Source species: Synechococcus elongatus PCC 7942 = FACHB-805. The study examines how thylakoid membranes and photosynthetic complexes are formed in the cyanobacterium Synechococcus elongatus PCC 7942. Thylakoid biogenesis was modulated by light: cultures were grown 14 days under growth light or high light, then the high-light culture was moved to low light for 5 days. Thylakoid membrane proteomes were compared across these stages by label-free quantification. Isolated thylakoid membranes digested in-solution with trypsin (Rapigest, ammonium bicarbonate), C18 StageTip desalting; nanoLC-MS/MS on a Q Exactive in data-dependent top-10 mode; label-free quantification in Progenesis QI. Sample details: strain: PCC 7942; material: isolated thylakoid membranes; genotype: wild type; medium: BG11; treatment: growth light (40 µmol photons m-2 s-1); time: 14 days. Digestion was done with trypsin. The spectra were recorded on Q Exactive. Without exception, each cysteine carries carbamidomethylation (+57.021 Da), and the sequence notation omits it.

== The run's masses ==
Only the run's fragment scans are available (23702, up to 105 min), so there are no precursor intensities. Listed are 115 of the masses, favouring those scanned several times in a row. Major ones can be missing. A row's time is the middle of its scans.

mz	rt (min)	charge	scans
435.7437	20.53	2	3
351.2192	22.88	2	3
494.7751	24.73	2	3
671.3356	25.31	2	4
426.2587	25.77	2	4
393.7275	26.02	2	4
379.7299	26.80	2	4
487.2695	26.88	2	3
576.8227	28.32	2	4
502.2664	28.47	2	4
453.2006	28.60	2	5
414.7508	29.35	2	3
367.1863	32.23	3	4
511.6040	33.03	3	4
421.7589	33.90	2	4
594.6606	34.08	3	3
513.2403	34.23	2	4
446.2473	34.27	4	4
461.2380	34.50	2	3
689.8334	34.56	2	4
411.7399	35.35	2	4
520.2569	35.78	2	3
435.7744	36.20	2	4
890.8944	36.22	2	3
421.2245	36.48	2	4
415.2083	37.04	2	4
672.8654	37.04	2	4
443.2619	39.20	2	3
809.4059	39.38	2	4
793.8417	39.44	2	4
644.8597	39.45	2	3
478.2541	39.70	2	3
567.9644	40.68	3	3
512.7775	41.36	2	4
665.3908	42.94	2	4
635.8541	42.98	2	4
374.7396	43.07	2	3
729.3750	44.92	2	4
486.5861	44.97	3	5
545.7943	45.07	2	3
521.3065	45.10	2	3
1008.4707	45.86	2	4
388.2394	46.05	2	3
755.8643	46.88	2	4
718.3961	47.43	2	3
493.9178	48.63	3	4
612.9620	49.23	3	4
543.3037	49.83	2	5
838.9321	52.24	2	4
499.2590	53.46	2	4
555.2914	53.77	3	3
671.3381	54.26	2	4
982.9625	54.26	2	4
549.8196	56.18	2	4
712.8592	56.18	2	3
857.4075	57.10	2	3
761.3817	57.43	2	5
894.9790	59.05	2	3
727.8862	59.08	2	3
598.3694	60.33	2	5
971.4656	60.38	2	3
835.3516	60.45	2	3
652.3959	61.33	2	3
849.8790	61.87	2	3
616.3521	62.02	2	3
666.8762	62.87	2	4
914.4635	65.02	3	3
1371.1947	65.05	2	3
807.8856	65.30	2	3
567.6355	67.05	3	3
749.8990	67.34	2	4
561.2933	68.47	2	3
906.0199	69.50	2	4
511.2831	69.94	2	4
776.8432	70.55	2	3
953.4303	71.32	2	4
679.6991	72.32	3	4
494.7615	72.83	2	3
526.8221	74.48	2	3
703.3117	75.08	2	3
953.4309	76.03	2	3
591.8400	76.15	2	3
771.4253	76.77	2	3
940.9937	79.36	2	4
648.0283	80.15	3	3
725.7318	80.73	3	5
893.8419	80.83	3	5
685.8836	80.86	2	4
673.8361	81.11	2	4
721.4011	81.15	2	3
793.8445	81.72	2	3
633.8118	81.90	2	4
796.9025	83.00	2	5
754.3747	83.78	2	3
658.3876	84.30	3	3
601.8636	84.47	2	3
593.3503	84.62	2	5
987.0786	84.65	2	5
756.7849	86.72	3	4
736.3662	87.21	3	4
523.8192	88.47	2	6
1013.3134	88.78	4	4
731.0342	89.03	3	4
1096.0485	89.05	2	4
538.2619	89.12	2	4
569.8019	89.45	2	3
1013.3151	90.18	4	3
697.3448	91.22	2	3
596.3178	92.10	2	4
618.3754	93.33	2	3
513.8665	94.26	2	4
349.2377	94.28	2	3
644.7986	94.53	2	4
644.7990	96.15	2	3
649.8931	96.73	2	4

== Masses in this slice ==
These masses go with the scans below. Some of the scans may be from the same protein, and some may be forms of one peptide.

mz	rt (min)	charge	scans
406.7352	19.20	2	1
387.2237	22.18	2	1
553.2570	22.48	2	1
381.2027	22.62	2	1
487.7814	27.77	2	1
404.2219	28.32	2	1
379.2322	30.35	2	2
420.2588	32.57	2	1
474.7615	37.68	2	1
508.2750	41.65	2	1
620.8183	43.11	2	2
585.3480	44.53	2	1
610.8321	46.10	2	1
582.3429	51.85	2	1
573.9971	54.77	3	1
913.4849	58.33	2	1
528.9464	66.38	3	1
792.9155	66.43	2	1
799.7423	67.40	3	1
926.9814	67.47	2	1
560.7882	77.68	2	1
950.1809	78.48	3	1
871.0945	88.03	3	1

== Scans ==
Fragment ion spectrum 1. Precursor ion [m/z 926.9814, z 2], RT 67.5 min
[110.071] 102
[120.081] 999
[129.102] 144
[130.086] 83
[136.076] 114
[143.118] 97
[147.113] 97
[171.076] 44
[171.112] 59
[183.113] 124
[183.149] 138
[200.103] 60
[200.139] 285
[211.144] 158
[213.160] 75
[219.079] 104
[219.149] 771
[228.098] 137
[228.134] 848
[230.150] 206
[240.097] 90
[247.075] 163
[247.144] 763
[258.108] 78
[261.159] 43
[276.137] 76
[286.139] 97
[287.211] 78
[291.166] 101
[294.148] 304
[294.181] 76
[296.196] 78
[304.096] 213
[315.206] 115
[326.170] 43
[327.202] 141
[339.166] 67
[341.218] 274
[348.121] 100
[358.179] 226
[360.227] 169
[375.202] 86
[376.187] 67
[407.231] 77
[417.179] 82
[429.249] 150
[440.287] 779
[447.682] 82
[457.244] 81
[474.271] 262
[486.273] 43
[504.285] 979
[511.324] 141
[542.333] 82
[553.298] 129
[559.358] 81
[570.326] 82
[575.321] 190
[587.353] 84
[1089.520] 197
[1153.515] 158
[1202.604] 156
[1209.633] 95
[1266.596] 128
Matched peaks:
imm(F)	120.081
y1-18	129.102
y1-17	130.086
imm(Y)	136.076
internal LG-28	143.118
y1	147.113
internal LG	171.112
internal PL-28	183.149
internal LN-28	200.139
internal PL	211.144
internal VL	213.160
a2	219.149
internal LN	228.134
y2-64	230.150
b2	247.144
y2-18	276.137
y2	294.148
internal VLN	327.202
internal LNI	341.218
internal PLM[+15.9949]	358.179
b3	360.227
y3	407.231
y4-64	440.287
b4-17	457.244
b4	474.271
y4-18	486.273
y4	504.285
y5-64	511.324
a5	559.358
b5-17	570.326
y5	575.321
b5	587.353
y10-64	1089.520
y10	1153.515
y11-64	1202.604
y11	1266.596
First choice: FVLNILGEDNYAPLM[+15.9949]K
Assignment confidence: 0.99
Other possibilities: n/a
Protein: Flavoprotein (Synpcc7942_1809, Q31M80)

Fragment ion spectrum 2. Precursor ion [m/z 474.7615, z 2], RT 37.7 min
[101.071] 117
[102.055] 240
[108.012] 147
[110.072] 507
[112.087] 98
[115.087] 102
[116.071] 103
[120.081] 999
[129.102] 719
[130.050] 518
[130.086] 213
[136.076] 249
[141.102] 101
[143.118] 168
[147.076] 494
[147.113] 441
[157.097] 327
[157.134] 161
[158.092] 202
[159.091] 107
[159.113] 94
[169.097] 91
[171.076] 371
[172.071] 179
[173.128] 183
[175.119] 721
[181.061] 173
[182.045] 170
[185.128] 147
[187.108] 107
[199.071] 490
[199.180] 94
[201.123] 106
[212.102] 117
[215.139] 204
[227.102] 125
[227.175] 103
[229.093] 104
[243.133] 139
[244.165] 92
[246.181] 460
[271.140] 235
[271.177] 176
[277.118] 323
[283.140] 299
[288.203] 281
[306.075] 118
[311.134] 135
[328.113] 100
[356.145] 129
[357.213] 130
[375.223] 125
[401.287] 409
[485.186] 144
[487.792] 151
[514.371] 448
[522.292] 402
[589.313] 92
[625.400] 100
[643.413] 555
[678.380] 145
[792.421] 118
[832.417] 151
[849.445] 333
Matched peaks:
imm(E)	102.055
imm(F)	120.081
a2	129.102
y1-17	130.086
y1	147.113
b2	157.097
internal GNG	229.093
y2	246.181
b3	271.140
b4-17	311.134
y3-18	357.213
y3	375.223
y4	522.292
y6	678.380
y7	792.421
y8-17	832.417
y8	849.445
First choice: VGNGVFEVK
Assignment confidence: 0.99
Other possibilities: n/a
Protein: Chaperone protein dnaK3 (dnaK3, P50022) (or a close relative)

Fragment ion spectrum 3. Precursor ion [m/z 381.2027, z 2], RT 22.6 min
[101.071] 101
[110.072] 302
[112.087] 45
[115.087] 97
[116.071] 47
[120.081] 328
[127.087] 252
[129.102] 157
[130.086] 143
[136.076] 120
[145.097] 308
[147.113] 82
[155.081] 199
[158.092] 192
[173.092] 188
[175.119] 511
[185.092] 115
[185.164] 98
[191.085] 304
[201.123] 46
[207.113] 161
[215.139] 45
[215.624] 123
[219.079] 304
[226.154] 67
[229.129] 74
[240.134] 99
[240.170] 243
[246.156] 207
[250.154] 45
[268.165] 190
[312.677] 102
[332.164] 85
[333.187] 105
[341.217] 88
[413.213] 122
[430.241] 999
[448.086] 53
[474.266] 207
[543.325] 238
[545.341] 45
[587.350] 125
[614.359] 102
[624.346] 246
Matched peaks:
imm(R-17)	112.087
b2-64	155.081
y1-17	158.092
y1	175.119
internal PS	185.092
a2	191.085
y4-17^2	207.113
y4^2	215.624
b2	219.079
y2-17	229.129
y2	246.156
b3-64	268.165
b3	332.164
y3	333.187
y4-17	413.213
y4	430.241
y5	543.325
y6	614.359
First choice: M[+15.9949]ALPSAR
Assignment confidence: 0.99
Other possibilities: n/a
Protein: ATP-dependent Clp protease proteolytic subunit 2 (clpP2, O34125)

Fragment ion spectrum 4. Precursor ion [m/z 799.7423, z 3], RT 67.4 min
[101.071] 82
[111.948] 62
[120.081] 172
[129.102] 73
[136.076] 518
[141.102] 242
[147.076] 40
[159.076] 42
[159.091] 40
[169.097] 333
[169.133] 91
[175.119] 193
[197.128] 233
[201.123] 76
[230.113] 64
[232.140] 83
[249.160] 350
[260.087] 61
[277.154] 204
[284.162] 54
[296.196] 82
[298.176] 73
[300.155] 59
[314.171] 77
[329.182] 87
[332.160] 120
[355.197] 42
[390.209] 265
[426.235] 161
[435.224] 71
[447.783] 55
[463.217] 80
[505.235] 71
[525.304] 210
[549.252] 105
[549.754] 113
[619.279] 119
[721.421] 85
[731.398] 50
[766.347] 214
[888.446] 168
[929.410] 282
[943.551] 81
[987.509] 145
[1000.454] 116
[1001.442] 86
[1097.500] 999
Matched peaks:
imm(Q)	101.071
imm(F)	120.081
imm(Y)	136.076
internal PA-28	141.102
internal TG	159.076
internal PA	169.097
internal PV-28	169.133
y1	175.119
internal PV	197.128
internal VT	201.123
internal TGA	230.113
a2	249.160
b2	277.154
internal PVT	298.176
internal LGE	300.155
internal VTGA	329.182
internal PAY	332.160
internal PVTG	355.197
y3	390.209
internal PVTGA	426.235
a4	435.224
b4	463.217
y4	505.235
internal PVTGAV	525.304
y9^2	549.252
y9^2 isotope	549.754
y5	619.279
y6	766.347
b9	888.446
y7	929.410
b10	987.509
y8	1000.454
y9	1097.500
First choice: YLGEPVTGAVITVPAYFNDSQR
Assignment confidence: 0.99
Other possibilities: n/a
Protein: Chaperone protein dnaK3 (dnaK3, P50022) (or a close relative)

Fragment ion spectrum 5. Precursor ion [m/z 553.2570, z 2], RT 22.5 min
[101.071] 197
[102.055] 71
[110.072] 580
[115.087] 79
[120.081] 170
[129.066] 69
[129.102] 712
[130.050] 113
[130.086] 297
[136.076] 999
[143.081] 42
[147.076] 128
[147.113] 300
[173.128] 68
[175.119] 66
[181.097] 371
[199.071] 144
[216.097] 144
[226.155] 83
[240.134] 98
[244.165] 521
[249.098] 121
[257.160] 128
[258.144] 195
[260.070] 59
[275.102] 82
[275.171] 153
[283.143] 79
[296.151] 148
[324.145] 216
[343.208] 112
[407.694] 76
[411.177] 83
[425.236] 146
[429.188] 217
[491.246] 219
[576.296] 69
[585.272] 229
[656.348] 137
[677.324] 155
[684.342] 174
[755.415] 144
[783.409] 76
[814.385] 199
Matched peaks:
imm(Q)	101.071
imm(E)	102.055
imm(H)	110.072
y1-18	129.102
y1-17	130.086
imm(Y)	136.076
y1	147.113
y2-18	257.160
y2-17	258.144
b2-17	275.102
y2	275.171
internal HW-28	296.151
internal HW	324.145
y6^2	407.694
b3-18	411.177
b3	429.188
y4	491.246
y5	677.324
y6	814.385
First choice: YQHWSEQK
Assignment confidence: 0.90
Other possibilities: n/a
Protein: Flavoprotein (Synpcc7942_1809, Q31M80)

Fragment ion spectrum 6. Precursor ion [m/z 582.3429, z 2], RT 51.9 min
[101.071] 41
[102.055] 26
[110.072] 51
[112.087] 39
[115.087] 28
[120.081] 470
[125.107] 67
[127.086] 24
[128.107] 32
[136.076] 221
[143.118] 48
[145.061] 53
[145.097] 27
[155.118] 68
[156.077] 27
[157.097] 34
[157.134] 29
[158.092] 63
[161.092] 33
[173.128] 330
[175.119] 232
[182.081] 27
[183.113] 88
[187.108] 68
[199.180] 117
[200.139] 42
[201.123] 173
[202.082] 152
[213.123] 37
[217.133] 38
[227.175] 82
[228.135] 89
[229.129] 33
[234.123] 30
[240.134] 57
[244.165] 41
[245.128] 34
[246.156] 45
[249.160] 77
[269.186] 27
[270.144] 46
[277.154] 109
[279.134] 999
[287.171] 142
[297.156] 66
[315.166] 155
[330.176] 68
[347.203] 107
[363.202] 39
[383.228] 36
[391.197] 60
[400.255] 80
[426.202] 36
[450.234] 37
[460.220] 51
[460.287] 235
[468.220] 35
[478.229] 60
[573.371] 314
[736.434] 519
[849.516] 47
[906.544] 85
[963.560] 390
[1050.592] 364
Matched peaks:
imm(R-17)	112.087
imm(Y)	136.076
internal SG	145.061
y1-17	158.092
a2	173.128
y1	175.119
b2-18	183.113
internal II-28	199.180
b2	201.123
internal SGG	202.082
internal II	227.175
internal GGL	228.135
y2-17	229.129
b3-18	240.134
y2	246.156
internal LY-28	249.160
internal LY	277.154
a4	287.171
b4-18	297.156
b4	315.166
y3-17	330.176
y3	347.203
internal GGLY	391.197
y4	460.287
y5	573.371
y6	736.434
y7	849.516
y8	906.544
y9	963.560
y10	1050.592
First choice: LSGGLYIITAR
Assignment confidence: 0.99
Other possibilities: n/a
Protein: Flavoprotein (Synpcc7942_1809, Q31M80)

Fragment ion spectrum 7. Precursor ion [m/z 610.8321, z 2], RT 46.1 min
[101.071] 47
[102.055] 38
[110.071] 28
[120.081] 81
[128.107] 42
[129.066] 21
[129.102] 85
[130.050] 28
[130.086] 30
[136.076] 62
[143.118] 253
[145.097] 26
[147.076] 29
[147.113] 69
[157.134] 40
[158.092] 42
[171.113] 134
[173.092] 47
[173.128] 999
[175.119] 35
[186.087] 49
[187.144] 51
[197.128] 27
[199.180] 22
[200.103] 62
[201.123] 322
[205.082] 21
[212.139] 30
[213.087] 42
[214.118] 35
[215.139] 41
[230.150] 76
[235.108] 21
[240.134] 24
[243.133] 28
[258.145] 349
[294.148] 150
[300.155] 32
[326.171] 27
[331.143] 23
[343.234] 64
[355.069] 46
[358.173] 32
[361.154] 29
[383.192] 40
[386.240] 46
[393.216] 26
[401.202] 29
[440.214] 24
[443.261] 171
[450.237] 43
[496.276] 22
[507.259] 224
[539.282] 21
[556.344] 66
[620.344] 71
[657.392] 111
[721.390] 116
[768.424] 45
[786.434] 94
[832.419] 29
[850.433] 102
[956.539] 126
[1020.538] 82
Matched peaks:
imm(E)	102.055
y1-18	129.102
y1-17	130.086
internal LG-28	143.118
y1	147.113
internal LG	171.113
a2	173.128
internal TI-28	187.144
internal TI-18	197.128
b2	201.123
internal GGV	214.118
internal TI	215.139
a3	230.150
b3-18	240.134
internal LE	243.133
b3	258.145
y2	294.148
internal GLE	300.155
internal GGVM[+15.9949]	361.154
y4-64	386.240
y3	393.216
internal GLET	401.202
y5-64	443.261
y4	450.237
y5	507.259
y6-64	556.344
y6	620.344
y7-64	657.392
y7	721.390
y8-64	786.434
y8-18	832.419
y8	850.433
y10-64	956.539
y10	1020.538
First choice: SLGLETIGGVM[+15.9949]K
Assignment confidence: 0.99
Other possibilities: n/a
Protein: Chaperone protein dnaK3 (dnaK3, P50022) (or a close relative)

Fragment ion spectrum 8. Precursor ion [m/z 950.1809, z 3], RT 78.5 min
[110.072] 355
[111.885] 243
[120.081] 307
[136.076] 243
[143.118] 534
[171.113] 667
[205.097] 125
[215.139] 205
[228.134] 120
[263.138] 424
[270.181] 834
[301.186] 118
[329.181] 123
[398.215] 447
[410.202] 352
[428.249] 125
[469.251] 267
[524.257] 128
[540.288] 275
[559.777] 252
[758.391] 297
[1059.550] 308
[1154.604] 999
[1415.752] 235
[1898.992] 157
Matched peaks:
imm(H)	110.072
imm(F)	120.081
a2	143.118
b2	171.113
internal TI	215.139
b3	270.181
y3	398.215
internal PPSQ	410.202
y4	469.251
y5	540.288
y7	758.391
y10	1059.550
y23^2	1154.604
y14	1415.752
y19	1898.992
First choice: GIVLGTPPSQPSEAVATALSTIFAAAHNK
Assignment confidence: 0.90
Other possibilities: n/a
Protein: Flavoprotein (Synpcc7942_1809, Q31M80)

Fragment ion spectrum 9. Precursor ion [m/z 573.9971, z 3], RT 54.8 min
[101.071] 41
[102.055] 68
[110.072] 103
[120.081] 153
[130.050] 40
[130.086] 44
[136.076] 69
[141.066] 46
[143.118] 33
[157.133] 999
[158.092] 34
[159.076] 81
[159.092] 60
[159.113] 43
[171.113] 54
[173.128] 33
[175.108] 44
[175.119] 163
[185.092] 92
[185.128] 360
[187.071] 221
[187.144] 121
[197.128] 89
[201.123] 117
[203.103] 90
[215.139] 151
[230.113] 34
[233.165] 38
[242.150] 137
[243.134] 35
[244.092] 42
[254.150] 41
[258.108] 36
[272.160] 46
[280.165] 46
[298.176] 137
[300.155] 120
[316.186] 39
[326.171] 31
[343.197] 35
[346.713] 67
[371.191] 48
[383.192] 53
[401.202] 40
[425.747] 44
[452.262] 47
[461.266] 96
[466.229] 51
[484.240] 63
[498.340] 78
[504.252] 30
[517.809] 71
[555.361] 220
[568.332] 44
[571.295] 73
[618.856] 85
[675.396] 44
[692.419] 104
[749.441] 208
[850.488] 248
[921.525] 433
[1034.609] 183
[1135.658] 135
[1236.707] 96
Matched peaks:
imm(E)	102.055
imm(H)	110.072
internal TG-18	141.066
internal LG-28	143.118
a2	157.133
y1-17	158.092
internal TG	159.076
internal LG	171.113
internal TT-28	175.108
y1	175.119
internal TT-18	185.092
b2	185.128
internal GE	187.071
internal IT-28	187.144
internal IT-18	197.128
internal TT	203.103
internal IT	215.139
internal ATG	230.113
b3	242.150
internal EI	243.134
internal ITT-18	298.176
internal LGE	300.155
internal ITT	316.186
a4	343.197
y6^2	346.713
b4	371.191
internal GEIT	401.202
y8^2	425.747
y9-18^2	452.262
y9^2	461.266
y4	498.340
y10^2	517.809
y5	555.361
y11^2	568.332
y12^2	618.856
y13^2	675.396
y6	692.419
y7	749.441
y8	850.488
y9	921.525
y10	1034.609
y11	1135.658
y12	1236.707
First choice: ALGEITTIATGHGPLLR
Assignment confidence: 0.99
Other possibilities: n/a
Protein: Flavoprotein (Synpcc7942_1809, Q31M80)

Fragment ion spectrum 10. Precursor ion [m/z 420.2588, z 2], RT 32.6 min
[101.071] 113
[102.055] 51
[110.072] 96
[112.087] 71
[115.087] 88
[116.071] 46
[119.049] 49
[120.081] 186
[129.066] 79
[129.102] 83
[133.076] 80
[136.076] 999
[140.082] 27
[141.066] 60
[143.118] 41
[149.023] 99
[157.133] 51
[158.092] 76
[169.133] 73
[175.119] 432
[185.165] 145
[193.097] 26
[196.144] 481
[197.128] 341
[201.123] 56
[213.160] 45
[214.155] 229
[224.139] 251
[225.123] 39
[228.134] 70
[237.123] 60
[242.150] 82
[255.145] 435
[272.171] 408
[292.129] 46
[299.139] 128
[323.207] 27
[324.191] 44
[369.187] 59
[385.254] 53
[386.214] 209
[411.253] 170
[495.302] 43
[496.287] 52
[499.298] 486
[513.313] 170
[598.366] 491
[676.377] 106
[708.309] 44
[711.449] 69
Matched peaks:
a1	101.071
imm(R-17)	112.087
y1-17	158.092
y1	175.119
internal LV-28	185.165
internal LV	213.160
a2	214.155
b2-18	224.139
b2-17	225.123
internal LN	228.134
b2	242.150
y2-17	255.145
y2	272.171
b3-18	323.207
b3-17	324.191
y3-17	369.187
y3	386.214
precursor-18^2	411.253
y4	499.298
y5	598.366
y6	711.449
First choice: QLVLNPR
Assignment confidence: 0.99
Other possibilities: n/a
Protein: Chaperone protein dnaK3 (dnaK3, P50022) (or a close relative)

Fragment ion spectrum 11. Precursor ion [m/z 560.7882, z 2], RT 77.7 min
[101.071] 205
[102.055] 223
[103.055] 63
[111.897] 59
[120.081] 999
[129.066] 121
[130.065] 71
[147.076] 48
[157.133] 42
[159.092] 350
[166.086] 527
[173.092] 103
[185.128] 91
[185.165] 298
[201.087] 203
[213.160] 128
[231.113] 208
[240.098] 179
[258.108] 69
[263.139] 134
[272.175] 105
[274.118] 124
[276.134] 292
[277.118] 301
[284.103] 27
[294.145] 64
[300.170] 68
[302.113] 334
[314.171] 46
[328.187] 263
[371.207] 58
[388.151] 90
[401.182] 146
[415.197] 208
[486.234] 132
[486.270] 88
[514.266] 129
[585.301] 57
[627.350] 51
Matched peaks:
imm(Q)	101.071
imm(E)	102.055
imm(F)	120.081
internal LA-28	157.133
imm(W)	159.092
y1	166.086
internal AE-28	173.092
internal LA	185.128
a2	185.165
internal AE	201.087
b2	213.160
internal EQ-18	240.098
internal EQ	258.108
internal WL-28	272.175
internal DW-28	274.118
y2-18	276.134
y2-17	277.118
y2	294.145
internal WL	300.170
internal DW	302.113
internal LAE	314.171
b3	328.187
internal WLA	371.207
internal VDW	401.182
internal DWL	415.197
internal DWLA	486.234
a4	486.270
b4	514.266
b5	627.350
First choice: IVDWLAEQF
Assignment confidence: 0.99
Other possibilities: n/a
Protein: Chaperone protein dnaK3 (dnaK3, P50022) (or a close relative)

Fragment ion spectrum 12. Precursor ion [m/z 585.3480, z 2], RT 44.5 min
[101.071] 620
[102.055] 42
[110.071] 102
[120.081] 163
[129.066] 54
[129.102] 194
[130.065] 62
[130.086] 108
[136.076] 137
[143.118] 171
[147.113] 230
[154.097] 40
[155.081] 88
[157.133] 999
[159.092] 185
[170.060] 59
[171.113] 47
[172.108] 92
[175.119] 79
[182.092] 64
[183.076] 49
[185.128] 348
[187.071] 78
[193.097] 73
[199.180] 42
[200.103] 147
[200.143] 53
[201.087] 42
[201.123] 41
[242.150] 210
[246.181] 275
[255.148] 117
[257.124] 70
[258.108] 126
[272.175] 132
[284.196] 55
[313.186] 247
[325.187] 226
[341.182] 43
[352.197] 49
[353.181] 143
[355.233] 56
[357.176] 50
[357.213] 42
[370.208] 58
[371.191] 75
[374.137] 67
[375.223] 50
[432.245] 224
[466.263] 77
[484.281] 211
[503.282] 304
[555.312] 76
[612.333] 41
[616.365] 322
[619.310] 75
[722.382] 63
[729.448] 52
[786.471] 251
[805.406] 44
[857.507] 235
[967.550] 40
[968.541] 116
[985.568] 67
Matched peaks:
imm(Q)	101.071
imm(E)	102.055
internal AG	129.066
y1-18	129.102
y1-17	130.086
internal GI-28	143.118
y1	147.113
a2	157.133
internal GI	171.113
internal QA-28	172.108
b2	185.128
internal GE	187.071
internal QA	200.103
internal IQ	242.150
y2	246.181
internal QAG	257.124
internal AGE	258.108
internal GIL	284.196
b3	313.186
internal AGIL	355.233
internal AGEV	357.176
y3-18	357.213
internal IQAG	370.208
internal LAGE	371.191
y3	375.223
y4	432.245
y10-18^2	484.281
y5	503.282
y6	616.365
y7	729.448
y8	786.471
y9	857.507
y10-18	967.550
y10-17	968.541
y10	985.568
First choice: AIQAGILAGEVK
Assignment confidence: 0.99
Other possibilities: n/a
Protein: Chaperone protein dnaK3 (dnaK3, P50022) (or a close relative)

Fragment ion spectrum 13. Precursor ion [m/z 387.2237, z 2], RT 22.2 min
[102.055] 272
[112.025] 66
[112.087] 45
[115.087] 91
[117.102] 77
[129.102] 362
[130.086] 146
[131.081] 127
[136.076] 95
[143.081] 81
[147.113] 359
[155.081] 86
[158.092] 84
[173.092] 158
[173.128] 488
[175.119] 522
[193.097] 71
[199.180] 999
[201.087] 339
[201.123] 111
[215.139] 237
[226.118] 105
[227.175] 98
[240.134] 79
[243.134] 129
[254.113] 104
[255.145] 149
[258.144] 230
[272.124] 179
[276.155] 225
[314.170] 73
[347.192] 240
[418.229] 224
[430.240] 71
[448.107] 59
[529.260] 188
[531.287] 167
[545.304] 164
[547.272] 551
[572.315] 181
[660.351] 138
Matched peaks:
imm(E)	102.055
internal AA-28	115.087
y1-18	129.102
y1-17	130.086
internal AA	143.081
y1	147.113
internal EA-28	173.092
a2	199.180
internal EA	201.087
internal IE-28	215.139
b2	227.175
internal IE	243.134
internal EAA-18	254.113
y2-18	258.144
internal EAA	272.124
y2	276.155
internal IEA	314.170
y3	347.192
y4	418.229
y5-18	529.260
y5	547.272
y6	660.351
First choice: LIEAAEK
Assignment confidence: 0.99
Other possibilities: n/a
Protein: Chaperone protein dnaK3 (dnaK3, P50022) (or a close relative)

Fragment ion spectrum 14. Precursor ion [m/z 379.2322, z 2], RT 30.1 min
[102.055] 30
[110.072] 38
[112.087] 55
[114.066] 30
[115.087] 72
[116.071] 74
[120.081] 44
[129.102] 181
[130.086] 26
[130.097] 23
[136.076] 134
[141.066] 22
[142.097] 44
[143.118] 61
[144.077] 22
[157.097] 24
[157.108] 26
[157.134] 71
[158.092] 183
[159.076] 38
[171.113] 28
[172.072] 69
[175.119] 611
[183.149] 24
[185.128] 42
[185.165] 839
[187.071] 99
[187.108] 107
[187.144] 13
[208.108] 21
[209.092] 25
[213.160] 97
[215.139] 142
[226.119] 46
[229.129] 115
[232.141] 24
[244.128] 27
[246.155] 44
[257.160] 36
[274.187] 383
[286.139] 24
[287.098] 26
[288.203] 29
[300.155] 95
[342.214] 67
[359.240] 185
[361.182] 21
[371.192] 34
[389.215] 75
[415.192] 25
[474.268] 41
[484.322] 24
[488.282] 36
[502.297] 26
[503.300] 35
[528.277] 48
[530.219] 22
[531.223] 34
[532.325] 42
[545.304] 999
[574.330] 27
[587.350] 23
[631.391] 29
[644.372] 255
Matched peaks:
imm(E)	102.055
imm(R-17)	112.087
internal VG-28	129.102
internal VG	157.097
y1-18	157.108
internal LA-28	157.134
y1-17	158.092
internal GE-28	159.076
y1	175.119
internal LA	185.128
a2	185.165
internal GE	187.071
b2	213.160
y2-17	229.129
y2	246.155
internal VGE	286.139
internal GEL	300.155
y3-17	342.214
y3	359.240
internal GELA	371.192
y4	488.282
y5-17	528.277
y5	545.304
y6	644.372
First choice: LVGELAR
Assignment confidence: 0.99
Other possibilities: n/a
Protein: Chaperone protein dnaK3 (dnaK3, P50022) (or a close relative)

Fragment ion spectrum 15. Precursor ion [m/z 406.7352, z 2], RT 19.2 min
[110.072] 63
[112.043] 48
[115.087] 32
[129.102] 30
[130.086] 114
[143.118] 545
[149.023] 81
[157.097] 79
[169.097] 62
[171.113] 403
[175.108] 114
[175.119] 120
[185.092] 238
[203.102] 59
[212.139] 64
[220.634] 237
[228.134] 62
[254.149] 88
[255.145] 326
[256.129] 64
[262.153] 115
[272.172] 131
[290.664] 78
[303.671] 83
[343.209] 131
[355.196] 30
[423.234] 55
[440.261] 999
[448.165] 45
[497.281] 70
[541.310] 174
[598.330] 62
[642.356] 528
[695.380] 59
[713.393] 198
Matched peaks:
a2	143.118
internal PA	169.097
b2	171.113
internal TT-28	175.108
y1	175.119
internal TT-18	185.092
internal TT	203.102
y4^2	220.634
b3-18	254.149
y2-17	255.145
y5-18^2	262.153
y2	272.172
y3	343.209
b4-18	355.196
y4-17	423.234
y4	440.261
y5	541.310
y6	642.356
y7-18	695.380
y7	713.393
First choice: VATTPAPR
Assignment confidence: 0.99
Other possibilities: n/a
Protein: Flavoprotein (Synpcc7942_1809, Q31M80)

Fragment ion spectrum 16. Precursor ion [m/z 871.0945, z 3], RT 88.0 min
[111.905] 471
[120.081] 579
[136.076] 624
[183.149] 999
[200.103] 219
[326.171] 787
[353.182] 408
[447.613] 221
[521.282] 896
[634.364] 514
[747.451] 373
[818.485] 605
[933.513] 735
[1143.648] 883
Matched peaks:
imm(F)	120.081
imm(Y)	136.076
b2	200.103
internal PID	326.171
b4-17	353.182
y4	521.282
y5	634.364
y6	747.451
y7	818.485
y8	933.513
y10	1143.648
First choice: QAIGLFDSYGGDDEPIDALLAQFR
Assignment confidence: 0.90
Other possibilities: n/a
Protein: Flavoprotein (Synpcc7942_1809, Q31M80)

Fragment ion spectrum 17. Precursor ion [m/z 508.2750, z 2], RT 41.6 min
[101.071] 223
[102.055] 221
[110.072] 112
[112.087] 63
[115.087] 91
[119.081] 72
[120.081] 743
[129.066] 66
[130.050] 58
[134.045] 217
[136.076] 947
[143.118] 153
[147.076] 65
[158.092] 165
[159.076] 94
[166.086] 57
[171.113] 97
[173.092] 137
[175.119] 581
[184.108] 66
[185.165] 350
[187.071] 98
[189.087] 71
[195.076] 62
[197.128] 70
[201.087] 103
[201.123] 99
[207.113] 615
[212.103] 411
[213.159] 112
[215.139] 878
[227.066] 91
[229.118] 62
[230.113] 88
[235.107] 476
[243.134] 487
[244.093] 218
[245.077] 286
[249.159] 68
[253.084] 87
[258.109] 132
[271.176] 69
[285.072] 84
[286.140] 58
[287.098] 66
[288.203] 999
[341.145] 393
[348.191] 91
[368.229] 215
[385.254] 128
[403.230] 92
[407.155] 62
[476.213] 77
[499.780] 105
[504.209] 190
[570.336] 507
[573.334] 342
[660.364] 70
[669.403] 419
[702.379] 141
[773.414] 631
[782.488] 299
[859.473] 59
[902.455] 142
Matched peaks:
imm(E)	102.055
imm(R-17)	112.087
y1-17	158.092
y1	175.119
a2	215.139
b2	243.134
internal AEG	258.109
y2-17	271.176
internal GID	286.140
y2	288.203
y3	403.230
y5	573.334
y6	702.379
y7	773.414
y8	902.455
First choice: LEAEGIDLR
Assignment confidence: 0.99
Other possibilities: n/a
Protein: Chaperone protein dnaK3 (dnaK3, P50022) (or a close relative)

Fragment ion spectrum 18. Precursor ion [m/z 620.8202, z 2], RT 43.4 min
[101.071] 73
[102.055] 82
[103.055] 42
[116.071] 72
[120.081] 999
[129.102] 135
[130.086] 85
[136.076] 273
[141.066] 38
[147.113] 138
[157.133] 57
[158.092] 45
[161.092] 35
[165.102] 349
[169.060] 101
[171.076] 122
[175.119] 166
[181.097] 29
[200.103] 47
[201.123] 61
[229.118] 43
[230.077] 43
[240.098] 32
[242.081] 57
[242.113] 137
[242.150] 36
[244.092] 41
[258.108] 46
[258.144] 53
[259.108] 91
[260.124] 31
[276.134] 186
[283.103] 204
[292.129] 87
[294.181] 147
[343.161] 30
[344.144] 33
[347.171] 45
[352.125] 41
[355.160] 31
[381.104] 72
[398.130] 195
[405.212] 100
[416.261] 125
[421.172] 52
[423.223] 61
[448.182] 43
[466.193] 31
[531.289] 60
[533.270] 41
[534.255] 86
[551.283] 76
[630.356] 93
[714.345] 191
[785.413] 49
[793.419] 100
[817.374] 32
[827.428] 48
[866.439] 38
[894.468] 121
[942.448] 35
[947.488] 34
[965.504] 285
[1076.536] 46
Matched peaks:
imm(Q)	101.071
imm(F)	120.081
imm(Y)	136.076
y1-17	158.092
y1	175.119
internal QA	200.103
internal QL	242.150
internal DQ	244.092
b2-17	259.108
b2	276.134
internal VDQ	343.161
b3	347.171
y3	416.261
y4	531.289
y5	630.356
y6	793.419
y7	894.468
y8-18	947.488
y8	965.504
y9-17	1076.536
First choice: FQATYVDQLR
Assignment confidence: 0.99
Other possibilities: n/a
Protein: Flavoprotein (Synpcc7942_1809, Q31M80)
Likely co-fragmented peptide: EGNDLYQEFK [z=2] - y1 147.113, y2 294.181, y3 423.223, y4 551.283, y5 714.345, y6 827.428

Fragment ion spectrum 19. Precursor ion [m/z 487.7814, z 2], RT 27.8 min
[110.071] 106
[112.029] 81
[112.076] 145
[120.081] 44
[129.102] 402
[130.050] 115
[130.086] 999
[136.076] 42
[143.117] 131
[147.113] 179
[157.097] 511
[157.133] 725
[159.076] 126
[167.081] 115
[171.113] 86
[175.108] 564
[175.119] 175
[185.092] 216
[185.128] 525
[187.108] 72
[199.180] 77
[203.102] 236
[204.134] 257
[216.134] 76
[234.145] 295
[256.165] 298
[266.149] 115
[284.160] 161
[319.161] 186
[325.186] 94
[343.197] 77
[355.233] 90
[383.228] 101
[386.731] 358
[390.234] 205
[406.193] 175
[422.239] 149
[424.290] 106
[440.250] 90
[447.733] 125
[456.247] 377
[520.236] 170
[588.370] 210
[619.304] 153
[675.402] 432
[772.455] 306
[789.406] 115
Matched peaks:
y1-18	129.102
y1-17	130.086
y1	147.113
a2	175.108
b2-18	185.092
b2	203.102
y2-18	216.134
y2	234.145
internal VVG	256.165
internal PSV-18	266.149
internal PSV	284.160
internal SVVG	343.197
internal VVGV	355.233
internal PSVV	383.228
y8^2	386.731
y4	390.234
internal PSVVG	440.250
y6	588.370
y7	675.402
y8	772.455
First choice: TTPSVVGVSK
Assignment confidence: 0.90
Other possibilities: n/a
Protein: Chaperone protein dnaK3 (dnaK3, P50022) (or a close relative)

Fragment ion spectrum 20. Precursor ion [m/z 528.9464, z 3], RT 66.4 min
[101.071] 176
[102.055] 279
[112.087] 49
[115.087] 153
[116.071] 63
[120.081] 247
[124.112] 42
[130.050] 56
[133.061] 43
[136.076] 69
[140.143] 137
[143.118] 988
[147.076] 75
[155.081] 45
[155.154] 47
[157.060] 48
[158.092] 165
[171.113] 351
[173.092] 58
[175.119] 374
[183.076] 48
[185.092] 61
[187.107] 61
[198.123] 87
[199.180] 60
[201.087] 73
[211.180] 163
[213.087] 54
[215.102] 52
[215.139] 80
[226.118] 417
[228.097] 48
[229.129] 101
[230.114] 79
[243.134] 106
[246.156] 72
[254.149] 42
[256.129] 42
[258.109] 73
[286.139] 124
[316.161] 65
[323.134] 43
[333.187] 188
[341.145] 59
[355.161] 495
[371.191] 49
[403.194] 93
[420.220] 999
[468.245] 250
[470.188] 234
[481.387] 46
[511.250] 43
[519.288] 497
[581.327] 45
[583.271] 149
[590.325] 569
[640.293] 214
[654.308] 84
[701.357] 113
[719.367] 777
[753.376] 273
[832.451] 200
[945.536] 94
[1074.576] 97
Matched peaks:
imm(Q)	101.071
imm(E)	102.055
imm(R-17)	112.087
a2	143.118
y1-17	158.092
b2	171.113
internal EA-28	173.092
y1	175.119
internal EA-18	183.076
internal DP-28	185.092
internal VS	187.107
internal PQ-28	198.123
internal EA	201.087
internal DP	213.087
internal VD	215.102
internal EL-28	215.139
internal PQ	226.118
y2-17	229.129
internal QE-28	230.114
internal EL	243.134
y2	246.156
internal QE	258.109
b3	286.139
y3-17	316.161
y3	333.187
internal DPQ	341.145
internal PQE	355.161
internal QEL	371.191
y4-17	403.194
y4	420.220
internal PQEL	468.245
internal DPQE	470.188
b5	511.250
y5	519.288
internal PQELI	581.327
y6	590.325
b6	640.293
y7-18	701.357
y7	719.367
b7	753.376
y8	832.451
y9	945.536
y10	1074.576
First choice: AVDPQELIEAVSSAR
Assignment confidence: 0.99
Other possibilities: n/a
Protein: Flavoprotein (Synpcc7942_1809, Q31M80)

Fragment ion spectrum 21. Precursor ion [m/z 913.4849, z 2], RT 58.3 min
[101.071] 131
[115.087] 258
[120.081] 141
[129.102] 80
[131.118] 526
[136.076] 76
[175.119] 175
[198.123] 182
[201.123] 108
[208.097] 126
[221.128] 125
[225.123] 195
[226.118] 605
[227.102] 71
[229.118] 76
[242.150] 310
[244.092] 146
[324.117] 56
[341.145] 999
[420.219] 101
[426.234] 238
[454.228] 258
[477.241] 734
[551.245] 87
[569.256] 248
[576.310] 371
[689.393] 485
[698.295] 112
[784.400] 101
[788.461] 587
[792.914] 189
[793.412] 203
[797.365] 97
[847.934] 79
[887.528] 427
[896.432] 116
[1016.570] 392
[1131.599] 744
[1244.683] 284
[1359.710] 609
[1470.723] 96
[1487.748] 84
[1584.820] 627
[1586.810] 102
Matched peaks:
imm(Q)	101.071
y1	175.119
internal QP-28	198.123
internal DI-28	201.123
b2-17	225.123
internal QP	226.118
internal DI	229.118
b2	242.150
internal QD	244.092
internal PQD	341.145
y4	420.219
internal PQDI	454.228
y5	477.241
internal PQDID	569.256
y6	576.310
y7	689.393
internal PQDIDE	698.295
y15-17^2	784.400
y8	788.461
y15^2	792.914
y15^2 isotope	793.412
y16-18^2	847.934
y9	887.528
y10	1016.570
y11	1131.599
y12	1244.683
y13	1359.710
y15	1584.820
First choice: LQPQDIDEVVLVGGSTR
Assignment confidence: 0.99
Other possibilities: n/a
Protein: Chaperone protein dnaK3 (dnaK3, P50022) (or a close relative)

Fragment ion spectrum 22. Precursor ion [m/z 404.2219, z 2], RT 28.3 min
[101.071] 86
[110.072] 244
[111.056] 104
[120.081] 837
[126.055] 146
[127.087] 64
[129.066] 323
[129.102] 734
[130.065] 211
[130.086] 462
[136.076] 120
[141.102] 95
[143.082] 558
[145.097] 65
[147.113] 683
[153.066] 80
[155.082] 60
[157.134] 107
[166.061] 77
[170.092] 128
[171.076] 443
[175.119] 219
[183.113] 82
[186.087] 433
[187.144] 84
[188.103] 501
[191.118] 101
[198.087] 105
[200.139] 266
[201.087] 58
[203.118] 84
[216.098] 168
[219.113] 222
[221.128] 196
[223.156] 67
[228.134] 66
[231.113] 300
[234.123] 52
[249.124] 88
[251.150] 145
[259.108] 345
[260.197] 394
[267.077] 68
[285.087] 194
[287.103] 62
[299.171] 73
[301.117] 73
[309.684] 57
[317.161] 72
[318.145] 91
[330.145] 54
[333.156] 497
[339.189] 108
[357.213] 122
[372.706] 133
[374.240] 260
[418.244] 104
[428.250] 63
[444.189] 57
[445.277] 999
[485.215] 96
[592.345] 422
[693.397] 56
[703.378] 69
Matched peaks:
imm(F)	120.081
y1-18	129.102
y1-17	130.086
y1	147.113
a2	188.103
b2-18	198.087
b2	216.098
y2	260.197
internal ANI	299.171
internal FAN	333.156
y3-17	357.213
y3	374.240
y4-17	428.250
y4	445.277
y5	592.345
y6	693.397
First choice: NTFANIK
Assignment confidence: 0.99
Other possibilities: n/a
Protein: Chaperone protein dnaK3 (dnaK3, P50022) (or a close relative)

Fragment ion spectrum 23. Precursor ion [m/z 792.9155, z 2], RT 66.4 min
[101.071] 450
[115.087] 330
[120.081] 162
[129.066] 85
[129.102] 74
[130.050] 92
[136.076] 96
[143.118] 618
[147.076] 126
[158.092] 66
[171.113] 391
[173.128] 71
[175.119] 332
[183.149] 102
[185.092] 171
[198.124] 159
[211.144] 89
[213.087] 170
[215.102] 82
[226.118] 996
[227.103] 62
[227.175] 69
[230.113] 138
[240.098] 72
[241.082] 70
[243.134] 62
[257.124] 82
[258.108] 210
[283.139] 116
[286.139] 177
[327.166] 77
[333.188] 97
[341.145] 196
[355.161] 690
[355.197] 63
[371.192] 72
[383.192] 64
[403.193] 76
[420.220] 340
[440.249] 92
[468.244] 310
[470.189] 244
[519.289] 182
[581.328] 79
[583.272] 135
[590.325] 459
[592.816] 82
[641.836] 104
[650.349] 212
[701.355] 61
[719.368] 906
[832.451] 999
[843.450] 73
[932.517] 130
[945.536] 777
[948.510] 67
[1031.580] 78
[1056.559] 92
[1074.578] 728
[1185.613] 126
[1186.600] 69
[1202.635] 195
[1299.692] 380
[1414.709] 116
The same neutral mass as scan 20, at another charge and at about the same time. The peaks in common include scan 20's y3, y4, y5, y6, y7, y8, y9 and y10.
Matched peaks:
imm(Q)	101.071
a2	143.118
y1-17	158.092
b2	171.113
y1	175.119
internal DP-28	185.092
internal PQ-28	198.124
internal DP	213.087
internal VD	215.102
internal PQ	226.118
internal LI	227.175
internal QE-28	230.113
internal QE-18	240.098
internal EL	243.134
internal QE	258.108
b3	286.139
y3	333.188
internal DPQ	341.145
internal PQE	355.161
a4	355.197
internal QEL	371.192
b4	383.192
y4-17	403.193
y4	420.220
internal PQEL	468.244
internal DPQE	470.189
y5	519.289
internal PQELI	581.328
y6	590.325
y11-18^2	592.816
y12-17^2	641.836
y12^2	650.349
y7-18	701.355
y7	719.368
y8	832.451
y9	945.536
y10-18	1056.559
y10	1074.578
y11-17	1185.613
y11	1202.635
y12	1299.692
y13	1414.709
First choice: AVDPQELIEAVSSAR
Assignment confidence: 0.99
Other possibilities: n/a
Protein: Flavoprotein (Synpcc7942_1809, Q31M80)

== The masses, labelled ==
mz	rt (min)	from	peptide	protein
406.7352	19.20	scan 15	VATTPAPR	Flavoprotein (Q31M80)
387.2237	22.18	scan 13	LIEAAEK	dnaK3 (or a close relative)
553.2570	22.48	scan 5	YQHWSEQK	Flavoprotein (Q31M80)
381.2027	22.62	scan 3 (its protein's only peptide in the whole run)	M[+15.9949]ALPSAR	clpP2 (rests on one peptide)
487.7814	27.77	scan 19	TTPSVVGVSK	dnaK3 (or a close relative)
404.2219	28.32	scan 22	NTFANIK	dnaK3 (or a close relative)
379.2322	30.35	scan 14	LVGELAR	dnaK3 (or a close relative)
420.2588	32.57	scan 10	QLVLNPR	dnaK3 (or a close relative)
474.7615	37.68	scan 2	VGNGVFEVK	dnaK3 (or a close relative)
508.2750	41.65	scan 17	LEAEGIDLR	dnaK3 (or a close relative)
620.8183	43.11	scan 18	FQATYVDQLR	Flavoprotein (Q31M80)
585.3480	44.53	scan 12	AIQAGILAGEVK	dnaK3 (or a close relative)
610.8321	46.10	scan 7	SLGLETIGGVM[+15.9949]K	dnaK3 (or a close relative)
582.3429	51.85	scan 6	LSGGLYIITAR	Flavoprotein (Q31M80)
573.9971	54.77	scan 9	ALGEITTIATGHGPLLR	Flavoprotein (Q31M80)
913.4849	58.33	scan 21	LQPQDIDEVVLVGGSTR	dnaK3 (or a close relative)
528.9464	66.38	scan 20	AVDPQELIEAVSSAR	Flavoprotein (Q31M80)
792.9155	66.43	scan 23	AVDPQELIEAVSSAR	Flavoprotein (Q31M80)
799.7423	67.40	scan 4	YLGEPVTGAVITVPAYFNDSQR	dnaK3 (or a close relative)
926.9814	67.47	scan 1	FVLNILGEDNYAPLM[+15.9949]K	Flavoprotein (Q31M80)
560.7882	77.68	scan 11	IVDWLAEQF	dnaK3 (or a close relative)
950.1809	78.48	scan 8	GIVLGTPPSQPSEAVATALSTIFAAAHNK	Flavoprotein (Q31M80)
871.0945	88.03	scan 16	QAIGLFDSYGGDDEPIDALLAQFR	Flavoprotein (Q31M80)

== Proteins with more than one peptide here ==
- Scans 1, 5, 6, 8, 9, 15, 16, 18, 20 and 23: 9 peptides of Flavoprotein (Synpcc7942_1809, Q31M80). These scans cover residues 2-9, 66-75, 223-239, 249-256, 299-366, 425-435 and 478-493 of its 571 residues.
- Scans 2, 4, 7, 10, 11, 12, 13, 14, 17, 19, 21 and 22: 12 peptides of Chaperone protein dnaK3 (dnaK3, P50022). These scans cover residues 35-44, 49-55, 57-70, 130-151, 206-214, 231-248, 257-263, 324-340, 371-382 and 393-404 of its 749 residues. Each could also come from a close relative.